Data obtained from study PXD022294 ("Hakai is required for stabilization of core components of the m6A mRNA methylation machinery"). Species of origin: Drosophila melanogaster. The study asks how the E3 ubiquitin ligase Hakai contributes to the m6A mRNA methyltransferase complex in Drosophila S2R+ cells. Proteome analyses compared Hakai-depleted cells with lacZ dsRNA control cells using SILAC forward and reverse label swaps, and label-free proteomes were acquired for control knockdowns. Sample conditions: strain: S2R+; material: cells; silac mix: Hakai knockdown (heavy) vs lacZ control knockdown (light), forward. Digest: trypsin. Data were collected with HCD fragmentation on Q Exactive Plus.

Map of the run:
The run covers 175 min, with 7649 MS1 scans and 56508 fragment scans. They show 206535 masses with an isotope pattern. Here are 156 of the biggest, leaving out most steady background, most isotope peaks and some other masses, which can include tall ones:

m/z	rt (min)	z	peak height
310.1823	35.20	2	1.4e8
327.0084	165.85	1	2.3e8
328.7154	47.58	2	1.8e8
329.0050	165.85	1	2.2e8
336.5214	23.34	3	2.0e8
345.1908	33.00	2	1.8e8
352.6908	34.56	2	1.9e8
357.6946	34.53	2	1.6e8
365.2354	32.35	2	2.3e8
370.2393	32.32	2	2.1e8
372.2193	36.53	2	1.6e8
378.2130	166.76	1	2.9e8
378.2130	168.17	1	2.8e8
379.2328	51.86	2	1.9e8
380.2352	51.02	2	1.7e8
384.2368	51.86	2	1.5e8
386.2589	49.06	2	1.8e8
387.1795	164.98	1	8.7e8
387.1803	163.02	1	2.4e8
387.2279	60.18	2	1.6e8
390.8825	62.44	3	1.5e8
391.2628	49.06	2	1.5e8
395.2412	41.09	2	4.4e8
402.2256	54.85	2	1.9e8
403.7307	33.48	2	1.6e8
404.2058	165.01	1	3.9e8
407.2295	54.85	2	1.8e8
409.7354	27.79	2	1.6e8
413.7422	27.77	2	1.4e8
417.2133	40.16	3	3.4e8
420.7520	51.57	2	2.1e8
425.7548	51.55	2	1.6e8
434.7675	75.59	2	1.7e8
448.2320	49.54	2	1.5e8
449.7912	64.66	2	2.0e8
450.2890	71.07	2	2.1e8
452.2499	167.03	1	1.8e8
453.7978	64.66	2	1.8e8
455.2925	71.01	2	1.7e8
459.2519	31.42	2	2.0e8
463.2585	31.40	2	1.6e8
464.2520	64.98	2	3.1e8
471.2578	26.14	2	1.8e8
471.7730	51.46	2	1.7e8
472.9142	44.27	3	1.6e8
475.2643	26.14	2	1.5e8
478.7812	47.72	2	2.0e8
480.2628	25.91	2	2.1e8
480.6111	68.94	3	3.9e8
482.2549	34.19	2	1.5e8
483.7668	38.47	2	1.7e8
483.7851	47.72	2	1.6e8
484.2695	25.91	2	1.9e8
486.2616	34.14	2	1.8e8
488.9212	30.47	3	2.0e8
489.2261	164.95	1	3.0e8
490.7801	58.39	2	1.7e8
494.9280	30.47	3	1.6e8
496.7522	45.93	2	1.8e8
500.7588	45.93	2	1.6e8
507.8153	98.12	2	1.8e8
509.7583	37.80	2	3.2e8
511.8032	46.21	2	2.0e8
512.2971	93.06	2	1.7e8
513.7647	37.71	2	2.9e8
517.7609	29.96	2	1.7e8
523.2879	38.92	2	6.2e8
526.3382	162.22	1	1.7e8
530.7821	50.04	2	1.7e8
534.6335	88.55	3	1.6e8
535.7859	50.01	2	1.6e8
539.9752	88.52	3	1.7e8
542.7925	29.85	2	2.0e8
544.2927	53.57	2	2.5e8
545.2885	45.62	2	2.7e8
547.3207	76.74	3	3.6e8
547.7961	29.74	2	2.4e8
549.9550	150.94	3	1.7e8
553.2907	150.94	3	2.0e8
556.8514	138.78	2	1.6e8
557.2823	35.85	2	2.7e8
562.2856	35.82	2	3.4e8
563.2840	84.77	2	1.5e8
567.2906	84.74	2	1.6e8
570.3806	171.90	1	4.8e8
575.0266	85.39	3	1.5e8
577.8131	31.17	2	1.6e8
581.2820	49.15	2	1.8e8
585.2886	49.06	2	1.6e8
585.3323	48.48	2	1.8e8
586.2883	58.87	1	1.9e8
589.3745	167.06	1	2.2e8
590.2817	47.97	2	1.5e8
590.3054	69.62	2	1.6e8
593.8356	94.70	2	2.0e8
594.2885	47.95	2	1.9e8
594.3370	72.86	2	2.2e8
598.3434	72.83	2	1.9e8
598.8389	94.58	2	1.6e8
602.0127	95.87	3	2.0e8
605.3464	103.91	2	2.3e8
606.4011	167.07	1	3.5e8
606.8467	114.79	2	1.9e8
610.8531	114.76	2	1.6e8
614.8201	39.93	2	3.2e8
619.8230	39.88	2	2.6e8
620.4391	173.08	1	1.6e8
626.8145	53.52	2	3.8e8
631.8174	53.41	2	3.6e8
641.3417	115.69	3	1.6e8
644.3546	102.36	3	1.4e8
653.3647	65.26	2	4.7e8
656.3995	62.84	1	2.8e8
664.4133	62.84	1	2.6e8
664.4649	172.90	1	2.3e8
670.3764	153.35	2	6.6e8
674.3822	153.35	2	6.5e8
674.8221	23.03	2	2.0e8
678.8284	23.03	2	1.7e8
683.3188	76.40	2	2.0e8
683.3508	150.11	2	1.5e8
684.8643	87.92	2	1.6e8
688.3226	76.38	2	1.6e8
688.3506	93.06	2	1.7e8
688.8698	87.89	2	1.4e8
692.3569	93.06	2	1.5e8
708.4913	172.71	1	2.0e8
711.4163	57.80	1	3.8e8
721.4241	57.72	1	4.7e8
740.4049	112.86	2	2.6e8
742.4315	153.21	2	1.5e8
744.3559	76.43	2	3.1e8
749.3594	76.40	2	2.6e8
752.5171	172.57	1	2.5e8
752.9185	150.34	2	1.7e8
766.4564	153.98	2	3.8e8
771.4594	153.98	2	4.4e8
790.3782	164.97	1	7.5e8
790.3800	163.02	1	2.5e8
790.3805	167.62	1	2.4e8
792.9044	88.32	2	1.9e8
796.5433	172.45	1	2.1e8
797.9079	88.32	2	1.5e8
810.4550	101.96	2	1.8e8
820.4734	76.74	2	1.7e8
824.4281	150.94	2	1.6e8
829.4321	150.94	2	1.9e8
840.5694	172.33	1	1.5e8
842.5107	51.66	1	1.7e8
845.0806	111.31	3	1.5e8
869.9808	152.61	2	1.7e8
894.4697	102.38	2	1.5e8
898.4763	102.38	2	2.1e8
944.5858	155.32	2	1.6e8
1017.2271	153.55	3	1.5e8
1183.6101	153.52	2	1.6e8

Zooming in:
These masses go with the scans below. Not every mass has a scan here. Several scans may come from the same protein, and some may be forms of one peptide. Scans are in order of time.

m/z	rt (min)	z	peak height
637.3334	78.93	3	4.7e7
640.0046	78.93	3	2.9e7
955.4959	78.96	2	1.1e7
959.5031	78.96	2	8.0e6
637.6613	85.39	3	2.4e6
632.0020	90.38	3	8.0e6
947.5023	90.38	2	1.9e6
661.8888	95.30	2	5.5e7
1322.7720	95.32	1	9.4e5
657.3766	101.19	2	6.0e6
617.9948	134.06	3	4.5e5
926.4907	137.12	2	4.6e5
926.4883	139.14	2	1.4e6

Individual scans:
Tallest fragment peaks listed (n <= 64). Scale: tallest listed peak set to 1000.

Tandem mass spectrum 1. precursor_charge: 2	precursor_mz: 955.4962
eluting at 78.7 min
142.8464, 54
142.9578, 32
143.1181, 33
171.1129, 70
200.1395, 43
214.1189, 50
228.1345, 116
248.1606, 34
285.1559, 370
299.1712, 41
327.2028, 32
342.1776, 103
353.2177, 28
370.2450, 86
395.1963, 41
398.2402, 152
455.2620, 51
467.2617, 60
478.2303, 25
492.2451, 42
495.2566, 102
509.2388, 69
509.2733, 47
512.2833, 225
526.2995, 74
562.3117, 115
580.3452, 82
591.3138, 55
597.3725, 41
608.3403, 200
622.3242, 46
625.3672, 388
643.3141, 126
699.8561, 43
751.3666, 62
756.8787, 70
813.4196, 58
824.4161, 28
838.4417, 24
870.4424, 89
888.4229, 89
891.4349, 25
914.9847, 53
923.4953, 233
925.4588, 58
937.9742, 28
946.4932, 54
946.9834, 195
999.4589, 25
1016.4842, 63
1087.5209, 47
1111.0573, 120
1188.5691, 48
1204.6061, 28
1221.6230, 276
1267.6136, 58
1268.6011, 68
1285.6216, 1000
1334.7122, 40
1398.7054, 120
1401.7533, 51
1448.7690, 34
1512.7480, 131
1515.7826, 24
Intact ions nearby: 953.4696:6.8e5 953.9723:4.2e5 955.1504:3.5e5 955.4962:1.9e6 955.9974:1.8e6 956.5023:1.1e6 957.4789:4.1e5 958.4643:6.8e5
Candidate: AVNLNLPTAQHELNM(ox)TK
Reliability: 0.99
Matched peaks: 248.1606 (y2), 395.1963 (y3), 509.2388 (y4), 622.3242 (y5), 751.3666 (y6), 888.4229 (y7), 1016.4842 (y8), 1087.5209 (y9), 1188.5691 (y10), 1285.6216 (y11), 643.3141 (y11(2+)), 1398.7054 (y12), 699.8561 (y12(2+)), 1512.7480 (y13), 756.8787 (y13(2+)), 813.4196 (y14(2+)), 870.4424 (y15(2+)), 171.1129 (b2), 285.1559 (b3), 398.2402 (b4), 512.2833 (b5), 625.3672 (b6), 1401.7533 (b13), 1515.7826 (b14), 999.4589 (y8-NH3), 1221.6230 (y11-CH4SO), 1267.6136 (y11-H2O), 1268.6011 (y11-NH3), 1334.7122 (y12-CH4SO), 838.4417 (y15-CH4SO(2+)), 495.2566 (b5-NH3), 608.3403 (b6-NH3), 143.1181 (a2), 370.2450 (a4), 597.3725 (a6), 923.4953 (precursor-CH4SO(2+)), 946.4932 (precursor-H2O(2+)), 946.9834 (precursor-NH3(2+)), 200.1395 (internal-NL-CO), 214.1189 (internal-VN), 228.1345 (internal-NL), 327.2028 (internal-VNL), 342.1776 (internal-NLN), 455.2620 (internal-NLNL)

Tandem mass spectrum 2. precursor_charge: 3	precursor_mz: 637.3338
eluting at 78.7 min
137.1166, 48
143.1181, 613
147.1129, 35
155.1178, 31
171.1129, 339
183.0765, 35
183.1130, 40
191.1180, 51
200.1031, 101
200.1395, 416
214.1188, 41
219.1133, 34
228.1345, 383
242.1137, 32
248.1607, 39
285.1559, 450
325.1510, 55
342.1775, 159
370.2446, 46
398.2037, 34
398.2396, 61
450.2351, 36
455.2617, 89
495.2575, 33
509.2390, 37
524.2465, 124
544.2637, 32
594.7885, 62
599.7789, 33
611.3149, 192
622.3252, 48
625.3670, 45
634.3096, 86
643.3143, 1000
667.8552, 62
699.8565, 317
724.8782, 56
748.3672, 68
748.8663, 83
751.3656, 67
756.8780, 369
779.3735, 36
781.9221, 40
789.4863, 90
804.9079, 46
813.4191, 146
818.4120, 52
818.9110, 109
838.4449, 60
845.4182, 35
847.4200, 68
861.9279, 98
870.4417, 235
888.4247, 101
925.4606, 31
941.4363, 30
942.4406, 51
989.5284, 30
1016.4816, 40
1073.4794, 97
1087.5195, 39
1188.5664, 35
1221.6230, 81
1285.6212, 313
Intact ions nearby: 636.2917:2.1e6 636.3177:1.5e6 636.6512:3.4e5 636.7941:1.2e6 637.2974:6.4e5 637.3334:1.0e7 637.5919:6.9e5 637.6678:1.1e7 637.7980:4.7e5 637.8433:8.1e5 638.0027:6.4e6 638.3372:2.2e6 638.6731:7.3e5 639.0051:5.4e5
The same neutral mass as scan 1, at another charge and at about the same time. Shared peaks include scan 1's y9, y10, y11, y11(2+), y12(2+), y13(2+), y14(2+) and y15(2+).
Candidate: AVNLNLPTAQHELNM(ox)TK
Reliability: 0.99
Matched peaks: 147.1129 (y1), 248.1607 (y2), 509.2390 (y4), 622.3252 (y5), 751.3656 (y6), 888.4247 (y7), 1016.4816 (y8), 1087.5195 (y9), 544.2637 (y9(2+)), 1188.5664 (y10), 594.7885 (y10(2+)), 1285.6212 (y11), 643.3143 (y11(2+)), 699.8565 (y12(2+)), 756.8780 (y13(2+)), 813.4191 (y14(2+)), 870.4417 (y15(2+)), 171.1129 (b2), 285.1559 (b3), 398.2396 (b4), 625.3670 (b6), 1221.6230 (y11-CH4SO), 611.3149 (y11-CH4SO(2+)), 634.3096 (y11-H2O(2+)), 667.8552 (y12-CH4SO(2+)), 724.8782 (y13-CH4SO(2+)), 748.3672 (y13-NH3(2+)), 804.9079 (y14-NH3(2+)), 838.4449 (y15-CH4SO(2+)), 861.9279 (y15-NH3(2+)), 495.2575 (b5-NH3), 143.1181 (a2), 370.2446 (a4), 200.1031 (internal-AQ), 200.1395 (internal-NL-CO), 214.1188 (internal-VN), 228.1345 (internal-NL), 342.1775 (internal-NLN), 398.2037 (internal-PTAQ), 455.2617 (internal-NLNL), 748.8663 (y13-NH3(2+) 13C)

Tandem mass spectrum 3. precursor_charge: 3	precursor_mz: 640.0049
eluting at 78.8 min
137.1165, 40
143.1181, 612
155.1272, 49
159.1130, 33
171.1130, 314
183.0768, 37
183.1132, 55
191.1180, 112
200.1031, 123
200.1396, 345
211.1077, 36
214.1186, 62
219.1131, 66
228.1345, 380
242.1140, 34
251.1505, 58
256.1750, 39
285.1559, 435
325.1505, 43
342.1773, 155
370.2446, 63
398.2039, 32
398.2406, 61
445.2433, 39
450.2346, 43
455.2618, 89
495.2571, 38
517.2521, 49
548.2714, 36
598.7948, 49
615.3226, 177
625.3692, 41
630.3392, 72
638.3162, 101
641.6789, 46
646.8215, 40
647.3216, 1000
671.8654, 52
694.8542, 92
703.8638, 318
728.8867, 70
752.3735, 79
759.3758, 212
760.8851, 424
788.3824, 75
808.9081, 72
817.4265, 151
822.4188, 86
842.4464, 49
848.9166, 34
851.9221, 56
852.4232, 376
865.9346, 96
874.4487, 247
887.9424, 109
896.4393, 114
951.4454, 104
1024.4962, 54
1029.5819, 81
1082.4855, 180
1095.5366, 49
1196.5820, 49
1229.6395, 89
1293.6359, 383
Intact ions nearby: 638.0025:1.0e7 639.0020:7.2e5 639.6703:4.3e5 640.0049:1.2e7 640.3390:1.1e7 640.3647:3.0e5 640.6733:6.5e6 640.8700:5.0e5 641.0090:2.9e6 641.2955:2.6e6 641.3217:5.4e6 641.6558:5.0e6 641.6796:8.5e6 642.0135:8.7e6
Against scan 2, this peptide measures about 8.01 Da heavier. The peaks in common include scan 2's b2, b3, b4 and b6. Shifted by that mass: that scan's y1 to 155.1272, y2 to 256.1750, y4 to 517.2521, y5 to 630.3392, y6 to 759.3758.
Candidate: AVNLNLPTAQHELNM(ox)TK(+8)
Reliability: 0.99
Matched peaks: 155.1272 (y1), 256.1750 (y2), 517.2521 (y4), 630.3392 (y5), 759.3758 (y6), 896.4393 (y7), 1024.4962 (y8), 1095.5366 (y9), 548.2714 (y9(2+)), 1196.5820 (y10), 598.7948 (y10(2+)), 1293.6359 (y11), 647.3216 (y11(2+)), 703.8638 (y12(2+)), 760.8851 (y13(2+)), 817.4265 (y14(2+)), 874.4487 (y15(2+)), 171.1130 (b2), 285.1559 (b3), 398.2406 (b4), 625.3692 (b6), 137.1165 (y1-H2O), 1229.6395 (y11-CH4SO), 615.3226 (y11-CH4SO(2+)), 638.3162 (y11-H2O(2+)), 671.8654 (y12-CH4SO(2+)), 694.8542 (y12-H2O(2+)), 728.8867 (y13-CH4SO(2+)), 752.3735 (y13-NH3(2+)), 808.9081 (y14-NH3(2+)), 842.4464 (y15-CH4SO(2+)), 865.9346 (y15-NH3(2+)), 495.2571 (b5-NH3), 143.1181 (a2), 370.2446 (a4), 200.1031 (internal-AQ), 200.1396 (internal-NL-CO), 214.1186 (internal-VN), 228.1345 (internal-NL), 342.1773 (internal-NLN), 398.2039 (internal-PTAQ), 455.2618 (internal-NLNL)

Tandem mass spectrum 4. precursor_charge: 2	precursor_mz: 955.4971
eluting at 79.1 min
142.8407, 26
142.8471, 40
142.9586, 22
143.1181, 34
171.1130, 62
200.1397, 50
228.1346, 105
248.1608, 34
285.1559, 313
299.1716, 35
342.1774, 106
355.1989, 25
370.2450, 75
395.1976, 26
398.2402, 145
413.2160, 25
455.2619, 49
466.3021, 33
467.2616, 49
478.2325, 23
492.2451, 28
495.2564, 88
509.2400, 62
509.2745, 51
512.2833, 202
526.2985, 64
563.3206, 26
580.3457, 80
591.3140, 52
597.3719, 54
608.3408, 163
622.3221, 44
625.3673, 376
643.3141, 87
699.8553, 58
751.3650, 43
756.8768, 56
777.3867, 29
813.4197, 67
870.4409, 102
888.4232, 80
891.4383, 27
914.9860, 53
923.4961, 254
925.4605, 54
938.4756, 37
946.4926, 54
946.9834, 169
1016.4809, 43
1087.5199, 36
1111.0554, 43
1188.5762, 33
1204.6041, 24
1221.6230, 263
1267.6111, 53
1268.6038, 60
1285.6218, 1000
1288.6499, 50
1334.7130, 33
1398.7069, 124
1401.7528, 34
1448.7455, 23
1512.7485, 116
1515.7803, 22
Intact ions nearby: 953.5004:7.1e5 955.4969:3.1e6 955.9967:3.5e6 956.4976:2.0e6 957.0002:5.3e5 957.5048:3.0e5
Same neutral mass as scan 2, in a different charge state and at about the same time. The peaks in common include scan 2's y9, y10, y11, y11(2+), y12(2+), y13(2+), y14(2+) and y15(2+).
Candidate: AVNLNLPTAQHELNM(ox)TK
Reliability: 0.99
Matched peaks: 248.1608 (y2), 395.1976 (y3), 509.2400 (y4), 622.3221 (y5), 751.3650 (y6), 888.4232 (y7), 1016.4809 (y8), 1087.5199 (y9), 1188.5762 (y10), 1285.6218 (y11), 643.3141 (y11(2+)), 1398.7069 (y12), 699.8553 (y12(2+)), 1512.7485 (y13), 756.8768 (y13(2+)), 813.4197 (y14(2+)), 870.4409 (y15(2+)), 171.1130 (b2), 285.1559 (b3), 398.2402 (b4), 512.2833 (b5), 625.3673 (b6), 1401.7528 (b13), 1515.7803 (b14), 1221.6230 (y11-CH4SO), 1267.6111 (y11-H2O), 1268.6038 (y11-NH3), 1334.7130 (y12-CH4SO), 1448.7455 (y13-CH4SO), 495.2564 (b5-NH3), 608.3408 (b6-NH3), 143.1181 (a2), 370.2450 (a4), 597.3719 (a6), 923.4961 (precursor-CH4SO(2+)), 946.4926 (precursor-H2O(2+)), 946.9834 (precursor-NH3(2+)), 200.1397 (internal-NL-CO), 228.1346 (internal-NL), 342.1774 (internal-NLN), 455.2619 (internal-NLNL)

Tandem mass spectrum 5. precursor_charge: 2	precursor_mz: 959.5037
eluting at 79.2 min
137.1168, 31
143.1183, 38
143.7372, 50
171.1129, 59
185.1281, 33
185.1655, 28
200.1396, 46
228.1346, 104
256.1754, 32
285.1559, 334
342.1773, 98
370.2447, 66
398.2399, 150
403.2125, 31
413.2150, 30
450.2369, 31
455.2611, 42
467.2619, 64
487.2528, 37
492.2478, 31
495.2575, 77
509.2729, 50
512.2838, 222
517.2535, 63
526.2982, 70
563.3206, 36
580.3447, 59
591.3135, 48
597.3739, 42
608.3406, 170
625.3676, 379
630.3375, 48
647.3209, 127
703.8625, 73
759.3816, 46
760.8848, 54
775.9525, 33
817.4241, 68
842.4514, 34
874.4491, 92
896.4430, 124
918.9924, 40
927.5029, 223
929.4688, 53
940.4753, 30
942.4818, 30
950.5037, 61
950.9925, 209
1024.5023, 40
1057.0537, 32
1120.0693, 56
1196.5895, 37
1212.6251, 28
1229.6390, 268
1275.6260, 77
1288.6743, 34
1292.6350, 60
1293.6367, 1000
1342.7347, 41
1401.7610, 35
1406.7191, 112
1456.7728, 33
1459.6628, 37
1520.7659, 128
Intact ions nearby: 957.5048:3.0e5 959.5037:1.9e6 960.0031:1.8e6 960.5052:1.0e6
The same neutral mass as scan 3, in a different charge state and at about the same time. Recurring here: scan 3's y8, y10, y11, y11(2+), y12(2+), y13(2+), y14(2+) and y15(2+).
Candidate: AVNLNLPTAQHELNM(ox)TK(+8)
Reliability: 0.99
Matched peaks: 256.1754 (y2), 403.2125 (y3), 517.2535 (y4), 630.3375 (y5), 759.3816 (y6), 896.4430 (y7), 1024.5023 (y8), 1196.5895 (y10), 1293.6367 (y11), 647.3209 (y11(2+)), 1406.7191 (y12), 703.8625 (y12(2+)), 1520.7659 (y13), 760.8848 (y13(2+)), 817.4241 (y14(2+)), 874.4491 (y15(2+)), 171.1129 (b2), 285.1559 (b3), 398.2399 (b4), 512.2838 (b5), 625.3676 (b6), 1288.6743 (b12), 1401.7610 (b13), 137.1168 (y1-H2O), 1229.6390 (y11-CH4SO), 1275.6260 (y11-H2O), 1456.7728 (y13-CH4SO), 842.4514 (y15-CH4SO(2+)), 495.2575 (b5-NH3), 608.3406 (b6-NH3), 143.1183 (a2), 370.2447 (a4), 597.3739 (a6), 927.5029 (precursor-CH4SO(2+)), 950.5037 (precursor-H2O(2+)), 950.9925 (precursor-NH3(2+)), 200.1396 (internal-NL-CO), 228.1346 (internal-NL), 342.1773 (internal-NLN), 455.2611 (internal-NLNL)

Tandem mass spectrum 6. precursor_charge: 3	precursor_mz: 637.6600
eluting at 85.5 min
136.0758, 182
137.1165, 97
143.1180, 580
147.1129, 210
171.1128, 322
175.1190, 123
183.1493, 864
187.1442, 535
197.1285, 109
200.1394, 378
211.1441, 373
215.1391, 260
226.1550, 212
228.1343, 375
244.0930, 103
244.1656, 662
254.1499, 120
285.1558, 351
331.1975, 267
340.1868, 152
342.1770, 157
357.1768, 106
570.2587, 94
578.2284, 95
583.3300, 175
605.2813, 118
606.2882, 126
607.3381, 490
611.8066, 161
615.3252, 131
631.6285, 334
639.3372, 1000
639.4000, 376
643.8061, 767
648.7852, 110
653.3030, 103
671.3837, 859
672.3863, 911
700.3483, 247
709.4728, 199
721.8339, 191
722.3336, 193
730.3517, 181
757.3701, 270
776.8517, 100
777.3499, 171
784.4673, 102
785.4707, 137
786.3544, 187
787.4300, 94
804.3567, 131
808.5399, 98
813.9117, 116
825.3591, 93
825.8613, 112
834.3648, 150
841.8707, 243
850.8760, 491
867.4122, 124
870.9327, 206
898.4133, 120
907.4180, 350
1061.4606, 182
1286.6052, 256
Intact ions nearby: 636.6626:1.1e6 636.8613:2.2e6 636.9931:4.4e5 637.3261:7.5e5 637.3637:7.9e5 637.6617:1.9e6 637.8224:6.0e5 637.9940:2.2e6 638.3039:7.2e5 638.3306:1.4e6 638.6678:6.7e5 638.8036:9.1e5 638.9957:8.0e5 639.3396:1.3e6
Candidate: AVNLNLPTAQ(deam)HELNM(ox)TK
Reliability: 0.40
Competing matches: AVNLNLPTAQHELN(deam)M(ox)TK (0.35); another sequence or form (0.25)
The site of the modification is ambiguous.
Matched peaks for the first candidate: 147.1129 (y1), 1286.6052 (y11), 643.8061 (y11(2+)), 700.3483 (y12(2+)), 757.3701 (y13(2+)), 813.9117 (y14(2+)), 870.9327 (y15(2+)), 171.1128 (b2), 285.1558 (b3), 331.1975 (y3-CH4SO), 611.8066 (y11-CH4SO(2+)), 143.1180 (a2)

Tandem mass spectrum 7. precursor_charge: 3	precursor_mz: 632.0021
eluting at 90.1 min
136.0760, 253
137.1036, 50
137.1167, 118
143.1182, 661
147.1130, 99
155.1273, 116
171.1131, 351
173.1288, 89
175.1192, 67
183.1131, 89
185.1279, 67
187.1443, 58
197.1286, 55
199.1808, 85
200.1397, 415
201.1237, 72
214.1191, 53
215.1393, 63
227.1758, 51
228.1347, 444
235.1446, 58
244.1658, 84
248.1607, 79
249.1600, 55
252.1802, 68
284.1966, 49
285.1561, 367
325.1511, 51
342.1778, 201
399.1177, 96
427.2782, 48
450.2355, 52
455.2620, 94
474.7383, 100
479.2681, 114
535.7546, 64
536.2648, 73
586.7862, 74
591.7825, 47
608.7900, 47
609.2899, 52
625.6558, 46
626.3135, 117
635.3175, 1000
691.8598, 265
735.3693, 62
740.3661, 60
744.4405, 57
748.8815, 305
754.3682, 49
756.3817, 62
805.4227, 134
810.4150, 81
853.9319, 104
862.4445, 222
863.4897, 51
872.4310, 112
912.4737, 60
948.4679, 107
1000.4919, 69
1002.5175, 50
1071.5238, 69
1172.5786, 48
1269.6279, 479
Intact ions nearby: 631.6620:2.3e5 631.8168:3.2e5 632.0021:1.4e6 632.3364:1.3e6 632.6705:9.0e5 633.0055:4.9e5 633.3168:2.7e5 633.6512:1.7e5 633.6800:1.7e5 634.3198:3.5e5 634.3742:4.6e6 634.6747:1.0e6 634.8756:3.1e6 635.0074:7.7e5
Compared with scan 1, this peptide measures about 15.99 Da lighter. Shared peaks include that scan's b2, b3 and y2. Shifted by that mass: that scan's y6 to 735.3693, y7 to 872.4310, y8 to 1000.4919, y9 to 1071.5238, y10 to 1172.5786.
Candidate: AVNLNLPTAQHELNMTK
Reliability: 0.99
Matched peaks: 147.1130 (y1), 248.1607 (y2), 735.3693 (y6), 872.4310 (y7), 1000.4919 (y8), 1071.5238 (y9), 536.2648 (y9(2+)), 1172.5786 (y10), 586.7862 (y10(2+)), 1269.6279 (y11), 635.3175 (y11(2+)), 691.8598 (y12(2+)), 748.8815 (y13(2+)), 805.4227 (y14(2+)), 862.4445 (y15(2+)), 171.1131 (b2), 285.1561 (b3), 740.3661 (y13-NH3(2+)), 853.9319 (y15-NH3(2+)), 143.1182 (a2), 200.1397 (internal-NL-CO), 214.1191 (internal-VN), 228.1347 (internal-NL), 342.1778 (internal-NLN), 455.2620 (internal-NLNL)

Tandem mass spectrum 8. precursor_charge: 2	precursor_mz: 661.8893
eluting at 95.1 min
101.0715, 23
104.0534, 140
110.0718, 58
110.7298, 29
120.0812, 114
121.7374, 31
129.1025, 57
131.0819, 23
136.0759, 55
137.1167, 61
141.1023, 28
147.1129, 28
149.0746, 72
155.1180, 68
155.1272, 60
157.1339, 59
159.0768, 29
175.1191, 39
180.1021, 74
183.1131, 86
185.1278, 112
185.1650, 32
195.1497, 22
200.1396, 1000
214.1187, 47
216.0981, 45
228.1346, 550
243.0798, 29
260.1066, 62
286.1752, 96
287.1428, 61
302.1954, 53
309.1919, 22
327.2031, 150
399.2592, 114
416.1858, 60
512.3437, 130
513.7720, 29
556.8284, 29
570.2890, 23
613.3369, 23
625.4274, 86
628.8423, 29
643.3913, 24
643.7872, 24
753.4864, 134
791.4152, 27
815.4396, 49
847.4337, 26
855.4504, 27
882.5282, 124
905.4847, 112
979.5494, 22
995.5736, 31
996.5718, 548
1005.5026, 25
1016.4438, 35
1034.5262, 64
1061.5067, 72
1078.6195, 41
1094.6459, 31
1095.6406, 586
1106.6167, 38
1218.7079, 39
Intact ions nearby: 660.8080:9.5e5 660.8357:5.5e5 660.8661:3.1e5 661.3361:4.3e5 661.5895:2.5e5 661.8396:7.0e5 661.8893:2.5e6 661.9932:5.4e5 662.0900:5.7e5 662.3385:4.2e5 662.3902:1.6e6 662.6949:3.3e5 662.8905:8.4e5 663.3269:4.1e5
Candidate: NIVNEQILLTR(+10)
Reliability: 0.99
Matched peaks: 185.1278 (y1), 286.1752 (y2), 399.2592 (y3), 512.3437 (y4), 625.4274 (y5), 753.4864 (y6), 882.5282 (y7), 996.5718 (y8), 1095.6406 (y9), 228.1346 (b2), 327.2031 (b3), 570.2890 (b5), 979.5494 (y8-NH3), 1078.6195 (y9-NH3), 309.1919 (b3-H2O), 200.1396 (a2), 214.1187 (internal-VN), 101.0715 (immonium Q)

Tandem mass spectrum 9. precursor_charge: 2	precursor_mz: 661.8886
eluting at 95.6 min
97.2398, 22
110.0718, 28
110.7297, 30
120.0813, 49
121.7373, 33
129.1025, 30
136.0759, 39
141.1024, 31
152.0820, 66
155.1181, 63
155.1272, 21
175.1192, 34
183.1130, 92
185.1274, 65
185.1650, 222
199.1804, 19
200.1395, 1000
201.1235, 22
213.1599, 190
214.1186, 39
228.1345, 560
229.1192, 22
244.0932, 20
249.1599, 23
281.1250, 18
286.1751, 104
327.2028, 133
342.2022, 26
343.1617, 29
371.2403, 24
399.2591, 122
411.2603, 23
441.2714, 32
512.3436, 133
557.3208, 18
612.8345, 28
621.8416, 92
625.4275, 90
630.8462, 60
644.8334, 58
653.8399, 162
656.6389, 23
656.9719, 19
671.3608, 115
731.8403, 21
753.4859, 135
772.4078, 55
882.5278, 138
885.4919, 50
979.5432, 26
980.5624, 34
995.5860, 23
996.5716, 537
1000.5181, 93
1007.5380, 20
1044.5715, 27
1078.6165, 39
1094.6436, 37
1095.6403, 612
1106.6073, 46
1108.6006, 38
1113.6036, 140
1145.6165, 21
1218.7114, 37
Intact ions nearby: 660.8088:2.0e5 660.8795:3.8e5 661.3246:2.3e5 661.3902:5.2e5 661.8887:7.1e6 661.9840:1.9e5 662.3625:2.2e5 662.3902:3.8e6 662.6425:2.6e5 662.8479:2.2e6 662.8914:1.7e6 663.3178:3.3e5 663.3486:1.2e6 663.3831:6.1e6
Same precursor as scan 8 and at about the same time. Recurring here: scan 8's y2, y3, y4, y5, y6, y7, y8 and y9.
Candidate: NIVNEQILLTR(+10)
Reliability: 0.99
Matched peaks: 185.1274 (y1), 286.1751 (y2), 399.2591 (y3), 512.3436 (y4), 625.4275 (y5), 753.4859 (y6), 882.5278 (y7), 996.5716 (y8), 1095.6403 (y9), 228.1345 (b2), 327.2028 (b3), 979.5432 (y8-NH3), 1078.6165 (y9-NH3), 200.1395 (a2), 185.1650 (internal-IV-CO), 213.1599 (internal-IV), 214.1186 (internal-VN), 244.0932 (internal-NE), 343.1617 (internal-VNE)

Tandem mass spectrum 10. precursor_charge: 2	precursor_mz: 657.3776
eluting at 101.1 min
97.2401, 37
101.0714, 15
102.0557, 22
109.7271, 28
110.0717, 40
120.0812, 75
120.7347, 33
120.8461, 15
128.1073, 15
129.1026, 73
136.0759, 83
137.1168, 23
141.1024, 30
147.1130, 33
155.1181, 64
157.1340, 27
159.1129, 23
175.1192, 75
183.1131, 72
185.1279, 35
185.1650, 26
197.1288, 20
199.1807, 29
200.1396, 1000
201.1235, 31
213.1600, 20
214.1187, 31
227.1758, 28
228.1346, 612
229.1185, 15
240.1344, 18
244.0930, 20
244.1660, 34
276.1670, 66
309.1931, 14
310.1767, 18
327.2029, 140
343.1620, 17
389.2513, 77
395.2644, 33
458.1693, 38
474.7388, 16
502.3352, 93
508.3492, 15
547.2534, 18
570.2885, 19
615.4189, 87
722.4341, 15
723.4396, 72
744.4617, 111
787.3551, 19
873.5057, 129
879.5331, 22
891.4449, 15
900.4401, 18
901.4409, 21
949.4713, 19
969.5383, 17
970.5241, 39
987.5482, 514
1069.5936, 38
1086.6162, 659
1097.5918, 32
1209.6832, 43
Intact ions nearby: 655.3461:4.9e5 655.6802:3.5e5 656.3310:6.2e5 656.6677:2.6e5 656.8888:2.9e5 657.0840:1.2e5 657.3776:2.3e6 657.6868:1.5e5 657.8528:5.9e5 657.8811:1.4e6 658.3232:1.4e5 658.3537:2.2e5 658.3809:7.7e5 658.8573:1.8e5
Compared with scan 9, this peptide measures about 9.02 Da lighter. Recurring here: scan 9's b2 and b3. Shifted by that mass: that scan's y6 to 744.4617, y7 to 873.5057, y8 to 987.5482, y9 to 1086.6162.
Candidate: NIVNEQ(deam)ILLTR
Reliability: 0.99
Matched peaks: 175.1192 (y1), 276.1670 (y2), 389.2513 (y3), 502.3352 (y4), 615.4189 (y5), 744.4617 (y6), 873.5057 (y7), 987.5482 (y8), 1086.6162 (y9), 228.1346 (b2), 327.2029 (b3), 570.2885 (b5), 969.5383 (y8-H2O), 970.5241 (y8-NH3), 1069.5936 (y9-NH3), 309.1931 (b3-H2O), 310.1767 (b3-NH3), 200.1396 (a2), 185.1650 (internal-IV-CO), 199.1807 (internal-IL-CO), 213.1600 (internal-IV), 214.1187 (internal-VN), 227.1758 (internal-IL), 244.0930 (internal-NE), 343.1620 (internal-VNE), 102.0557 (immonium E)

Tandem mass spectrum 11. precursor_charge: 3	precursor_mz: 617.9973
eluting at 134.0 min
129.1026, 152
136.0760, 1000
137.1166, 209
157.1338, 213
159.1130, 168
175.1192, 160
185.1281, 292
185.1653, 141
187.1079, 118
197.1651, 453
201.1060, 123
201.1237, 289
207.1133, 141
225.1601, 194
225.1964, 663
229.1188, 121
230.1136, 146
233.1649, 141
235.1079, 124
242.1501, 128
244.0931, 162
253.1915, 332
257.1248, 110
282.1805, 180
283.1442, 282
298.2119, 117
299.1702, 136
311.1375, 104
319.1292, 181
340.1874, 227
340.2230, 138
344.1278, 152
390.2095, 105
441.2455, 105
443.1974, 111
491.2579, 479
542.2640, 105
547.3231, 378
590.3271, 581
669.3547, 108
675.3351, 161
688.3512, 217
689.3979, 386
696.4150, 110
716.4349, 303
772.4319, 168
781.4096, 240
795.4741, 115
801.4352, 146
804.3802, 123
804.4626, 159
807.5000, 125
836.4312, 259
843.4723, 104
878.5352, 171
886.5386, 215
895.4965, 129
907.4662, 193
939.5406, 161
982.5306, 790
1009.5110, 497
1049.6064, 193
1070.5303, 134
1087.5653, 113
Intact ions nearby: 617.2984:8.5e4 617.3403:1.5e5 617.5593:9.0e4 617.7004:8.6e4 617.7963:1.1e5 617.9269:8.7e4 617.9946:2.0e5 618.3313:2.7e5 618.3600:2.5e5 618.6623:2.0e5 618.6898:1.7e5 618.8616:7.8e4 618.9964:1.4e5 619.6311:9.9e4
Candidate: LANAAIDIYAM(ox)VVTQSR
Reliability: 0.99
Matched peaks: 175.1192 (y1), 390.2095 (y3), 491.2579 (y4), 590.3271 (y5), 689.3979 (y6), 836.4312 (y7), 907.4662 (y8), 1070.5303 (y9), 185.1281 (b2), 299.1702 (b3), 441.2455 (b5), 669.3547 (b7), 772.4319 (y7-CH4SO), 843.4723 (y8-CH4SO), 157.1338 (a2), 257.1248 (internal-ANA), 136.0760 (immonium Y)

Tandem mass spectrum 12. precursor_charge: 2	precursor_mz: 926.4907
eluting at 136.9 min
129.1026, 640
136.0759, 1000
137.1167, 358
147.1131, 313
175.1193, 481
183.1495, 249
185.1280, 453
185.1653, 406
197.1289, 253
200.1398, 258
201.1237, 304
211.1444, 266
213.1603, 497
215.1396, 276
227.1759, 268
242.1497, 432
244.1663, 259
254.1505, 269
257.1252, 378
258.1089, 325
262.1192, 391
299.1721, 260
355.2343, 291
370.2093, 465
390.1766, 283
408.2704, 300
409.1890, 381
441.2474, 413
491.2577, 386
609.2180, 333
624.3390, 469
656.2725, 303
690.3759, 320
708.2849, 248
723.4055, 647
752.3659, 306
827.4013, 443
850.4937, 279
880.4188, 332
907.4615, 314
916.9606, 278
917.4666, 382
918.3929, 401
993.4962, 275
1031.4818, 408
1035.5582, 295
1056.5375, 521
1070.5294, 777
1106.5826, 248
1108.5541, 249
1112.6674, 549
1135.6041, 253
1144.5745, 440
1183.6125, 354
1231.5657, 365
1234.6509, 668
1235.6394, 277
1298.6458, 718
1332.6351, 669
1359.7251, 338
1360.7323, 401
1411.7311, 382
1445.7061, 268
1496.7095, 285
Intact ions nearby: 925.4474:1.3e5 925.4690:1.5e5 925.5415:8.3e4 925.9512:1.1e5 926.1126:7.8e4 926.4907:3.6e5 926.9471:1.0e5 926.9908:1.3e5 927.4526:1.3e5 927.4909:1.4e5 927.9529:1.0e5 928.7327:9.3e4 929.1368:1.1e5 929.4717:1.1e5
The same neutral mass as scan 11, at another charge, but 3 min later. Shared peaks include scan 11's b2, b3, b5, y1, y4, y8 and y9.
Candidate: LANAAIDIYAM(ox)VVTQSR
Reliability: 0.99
Matched peaks: 175.1193 (y1), 491.2577 (y4), 907.4615 (y8), 1070.5294 (y9), 1183.6125 (y10), 1298.6458 (y11), 1411.7311 (y12), 185.1280 (b2), 299.1721 (b3), 370.2093 (b4), 441.2474 (b5), 1234.6509 (y11-CH4SO), 257.1252 (internal-ANA), 136.0759 (immonium Y)

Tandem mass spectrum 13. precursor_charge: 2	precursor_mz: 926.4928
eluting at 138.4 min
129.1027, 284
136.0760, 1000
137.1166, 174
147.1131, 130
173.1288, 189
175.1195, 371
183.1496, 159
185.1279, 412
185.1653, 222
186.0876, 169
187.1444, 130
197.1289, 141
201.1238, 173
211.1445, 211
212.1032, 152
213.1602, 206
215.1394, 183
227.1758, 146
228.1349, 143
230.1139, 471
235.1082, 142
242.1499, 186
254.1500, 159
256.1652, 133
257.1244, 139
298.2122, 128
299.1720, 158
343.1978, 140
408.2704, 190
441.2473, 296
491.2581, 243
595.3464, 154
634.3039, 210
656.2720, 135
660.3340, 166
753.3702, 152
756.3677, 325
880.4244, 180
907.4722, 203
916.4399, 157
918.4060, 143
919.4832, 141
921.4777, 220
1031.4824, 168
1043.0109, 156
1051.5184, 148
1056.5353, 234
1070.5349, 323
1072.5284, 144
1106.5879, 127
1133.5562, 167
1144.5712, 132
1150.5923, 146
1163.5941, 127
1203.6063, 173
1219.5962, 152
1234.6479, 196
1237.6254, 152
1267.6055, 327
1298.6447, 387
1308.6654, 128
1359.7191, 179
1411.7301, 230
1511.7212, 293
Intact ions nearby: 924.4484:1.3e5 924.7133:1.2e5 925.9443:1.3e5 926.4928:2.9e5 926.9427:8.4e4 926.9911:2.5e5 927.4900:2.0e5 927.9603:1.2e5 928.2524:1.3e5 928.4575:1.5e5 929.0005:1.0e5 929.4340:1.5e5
Same neutral mass as scan 11, at another charge, but 4 min later. The peaks in common include scan 11's b2, b3, b5, y1, y4, y8 and y9.
Candidate: LANAAIDIYAM(ox)VVTQSR
Reliability: 0.90
Matched peaks: 175.1195 (y1), 491.2581 (y4), 907.4722 (y8), 1070.5349 (y9), 1298.6447 (y11), 1411.7301 (y12), 185.1279 (b2), 299.1720 (b3), 441.2473 (b5), 1234.6479 (y11-CH4SO), 256.1652 (internal-AAI), 257.1244 (internal-ANA), 136.0760 (immonium Y)

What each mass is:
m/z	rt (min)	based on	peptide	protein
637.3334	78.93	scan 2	AVNLNLPTAQHELNM(ox)TK	Very long-chain specific acyl-CoA dehydrogenase, mitochondrial (C9QPI7)
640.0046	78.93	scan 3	AVNLNLPTAQHELNM(ox)TK(+8)	Very long-chain specific acyl-CoA dehydrogenase, mitochondrial (C9QPI7)
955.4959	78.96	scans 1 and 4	AVNLNLPTAQHELNM(ox)TK	Very long-chain specific acyl-CoA dehydrogenase, mitochondrial (C9QPI7)
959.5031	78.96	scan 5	AVNLNLPTAQHELNM(ox)TK(+8)	Very long-chain specific acyl-CoA dehydrogenase, mitochondrial (C9QPI7)
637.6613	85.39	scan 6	AVNLNLPTAQ(deam)HELNM(ox)TK (only a guess)	Very long-chain specific acyl-CoA dehydrogenase, mitochondrial (C9QPI7), if the peptide is right
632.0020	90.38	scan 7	AVNLNLPTAQHELNMTK	Very long-chain specific acyl-CoA dehydrogenase, mitochondrial (C9QPI7)
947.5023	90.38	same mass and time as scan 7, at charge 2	AVNLNLPTAQHELNMTK	Very long-chain specific acyl-CoA dehydrogenase, mitochondrial (C9QPI7)
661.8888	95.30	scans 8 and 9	NIVNEQILLTR(+10)	Very long-chain specific acyl-CoA dehydrogenase, mitochondrial (C9QPI7)
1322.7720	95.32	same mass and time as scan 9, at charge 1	NIVNEQILLTR(+10)	Very long-chain specific acyl-CoA dehydrogenase, mitochondrial (C9QPI7)
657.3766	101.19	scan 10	NIVNEQ(deam)ILLTR	Very long-chain specific acyl-CoA dehydrogenase, mitochondrial (C9QPI7)
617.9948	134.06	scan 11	LANAAIDIYAM(ox)VVTQSR	Very long-chain specific acyl-CoA dehydrogenase, mitochondrial (C9QPI7)
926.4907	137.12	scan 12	LANAAIDIYAM(ox)VVTQSR	Very long-chain specific acyl-CoA dehydrogenase, mitochondrial (C9QPI7)
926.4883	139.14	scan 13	LANAAIDIYAM(ox)VVTQSR	Very long-chain specific acyl-CoA dehydrogenase, mitochondrial (C9QPI7)

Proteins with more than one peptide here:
- Scans 1, 2, 3, 4, 5, 7, 8, 9, 10, 11, 12 and 13: 3 peptides of Very long-chain specific acyl-CoA dehydrogenase, mitochondrial (CG7461-RB, C9QPI7). These scans cover residues 546-573 and 577-593 of its 644 residues. Scan 6 may belong here too.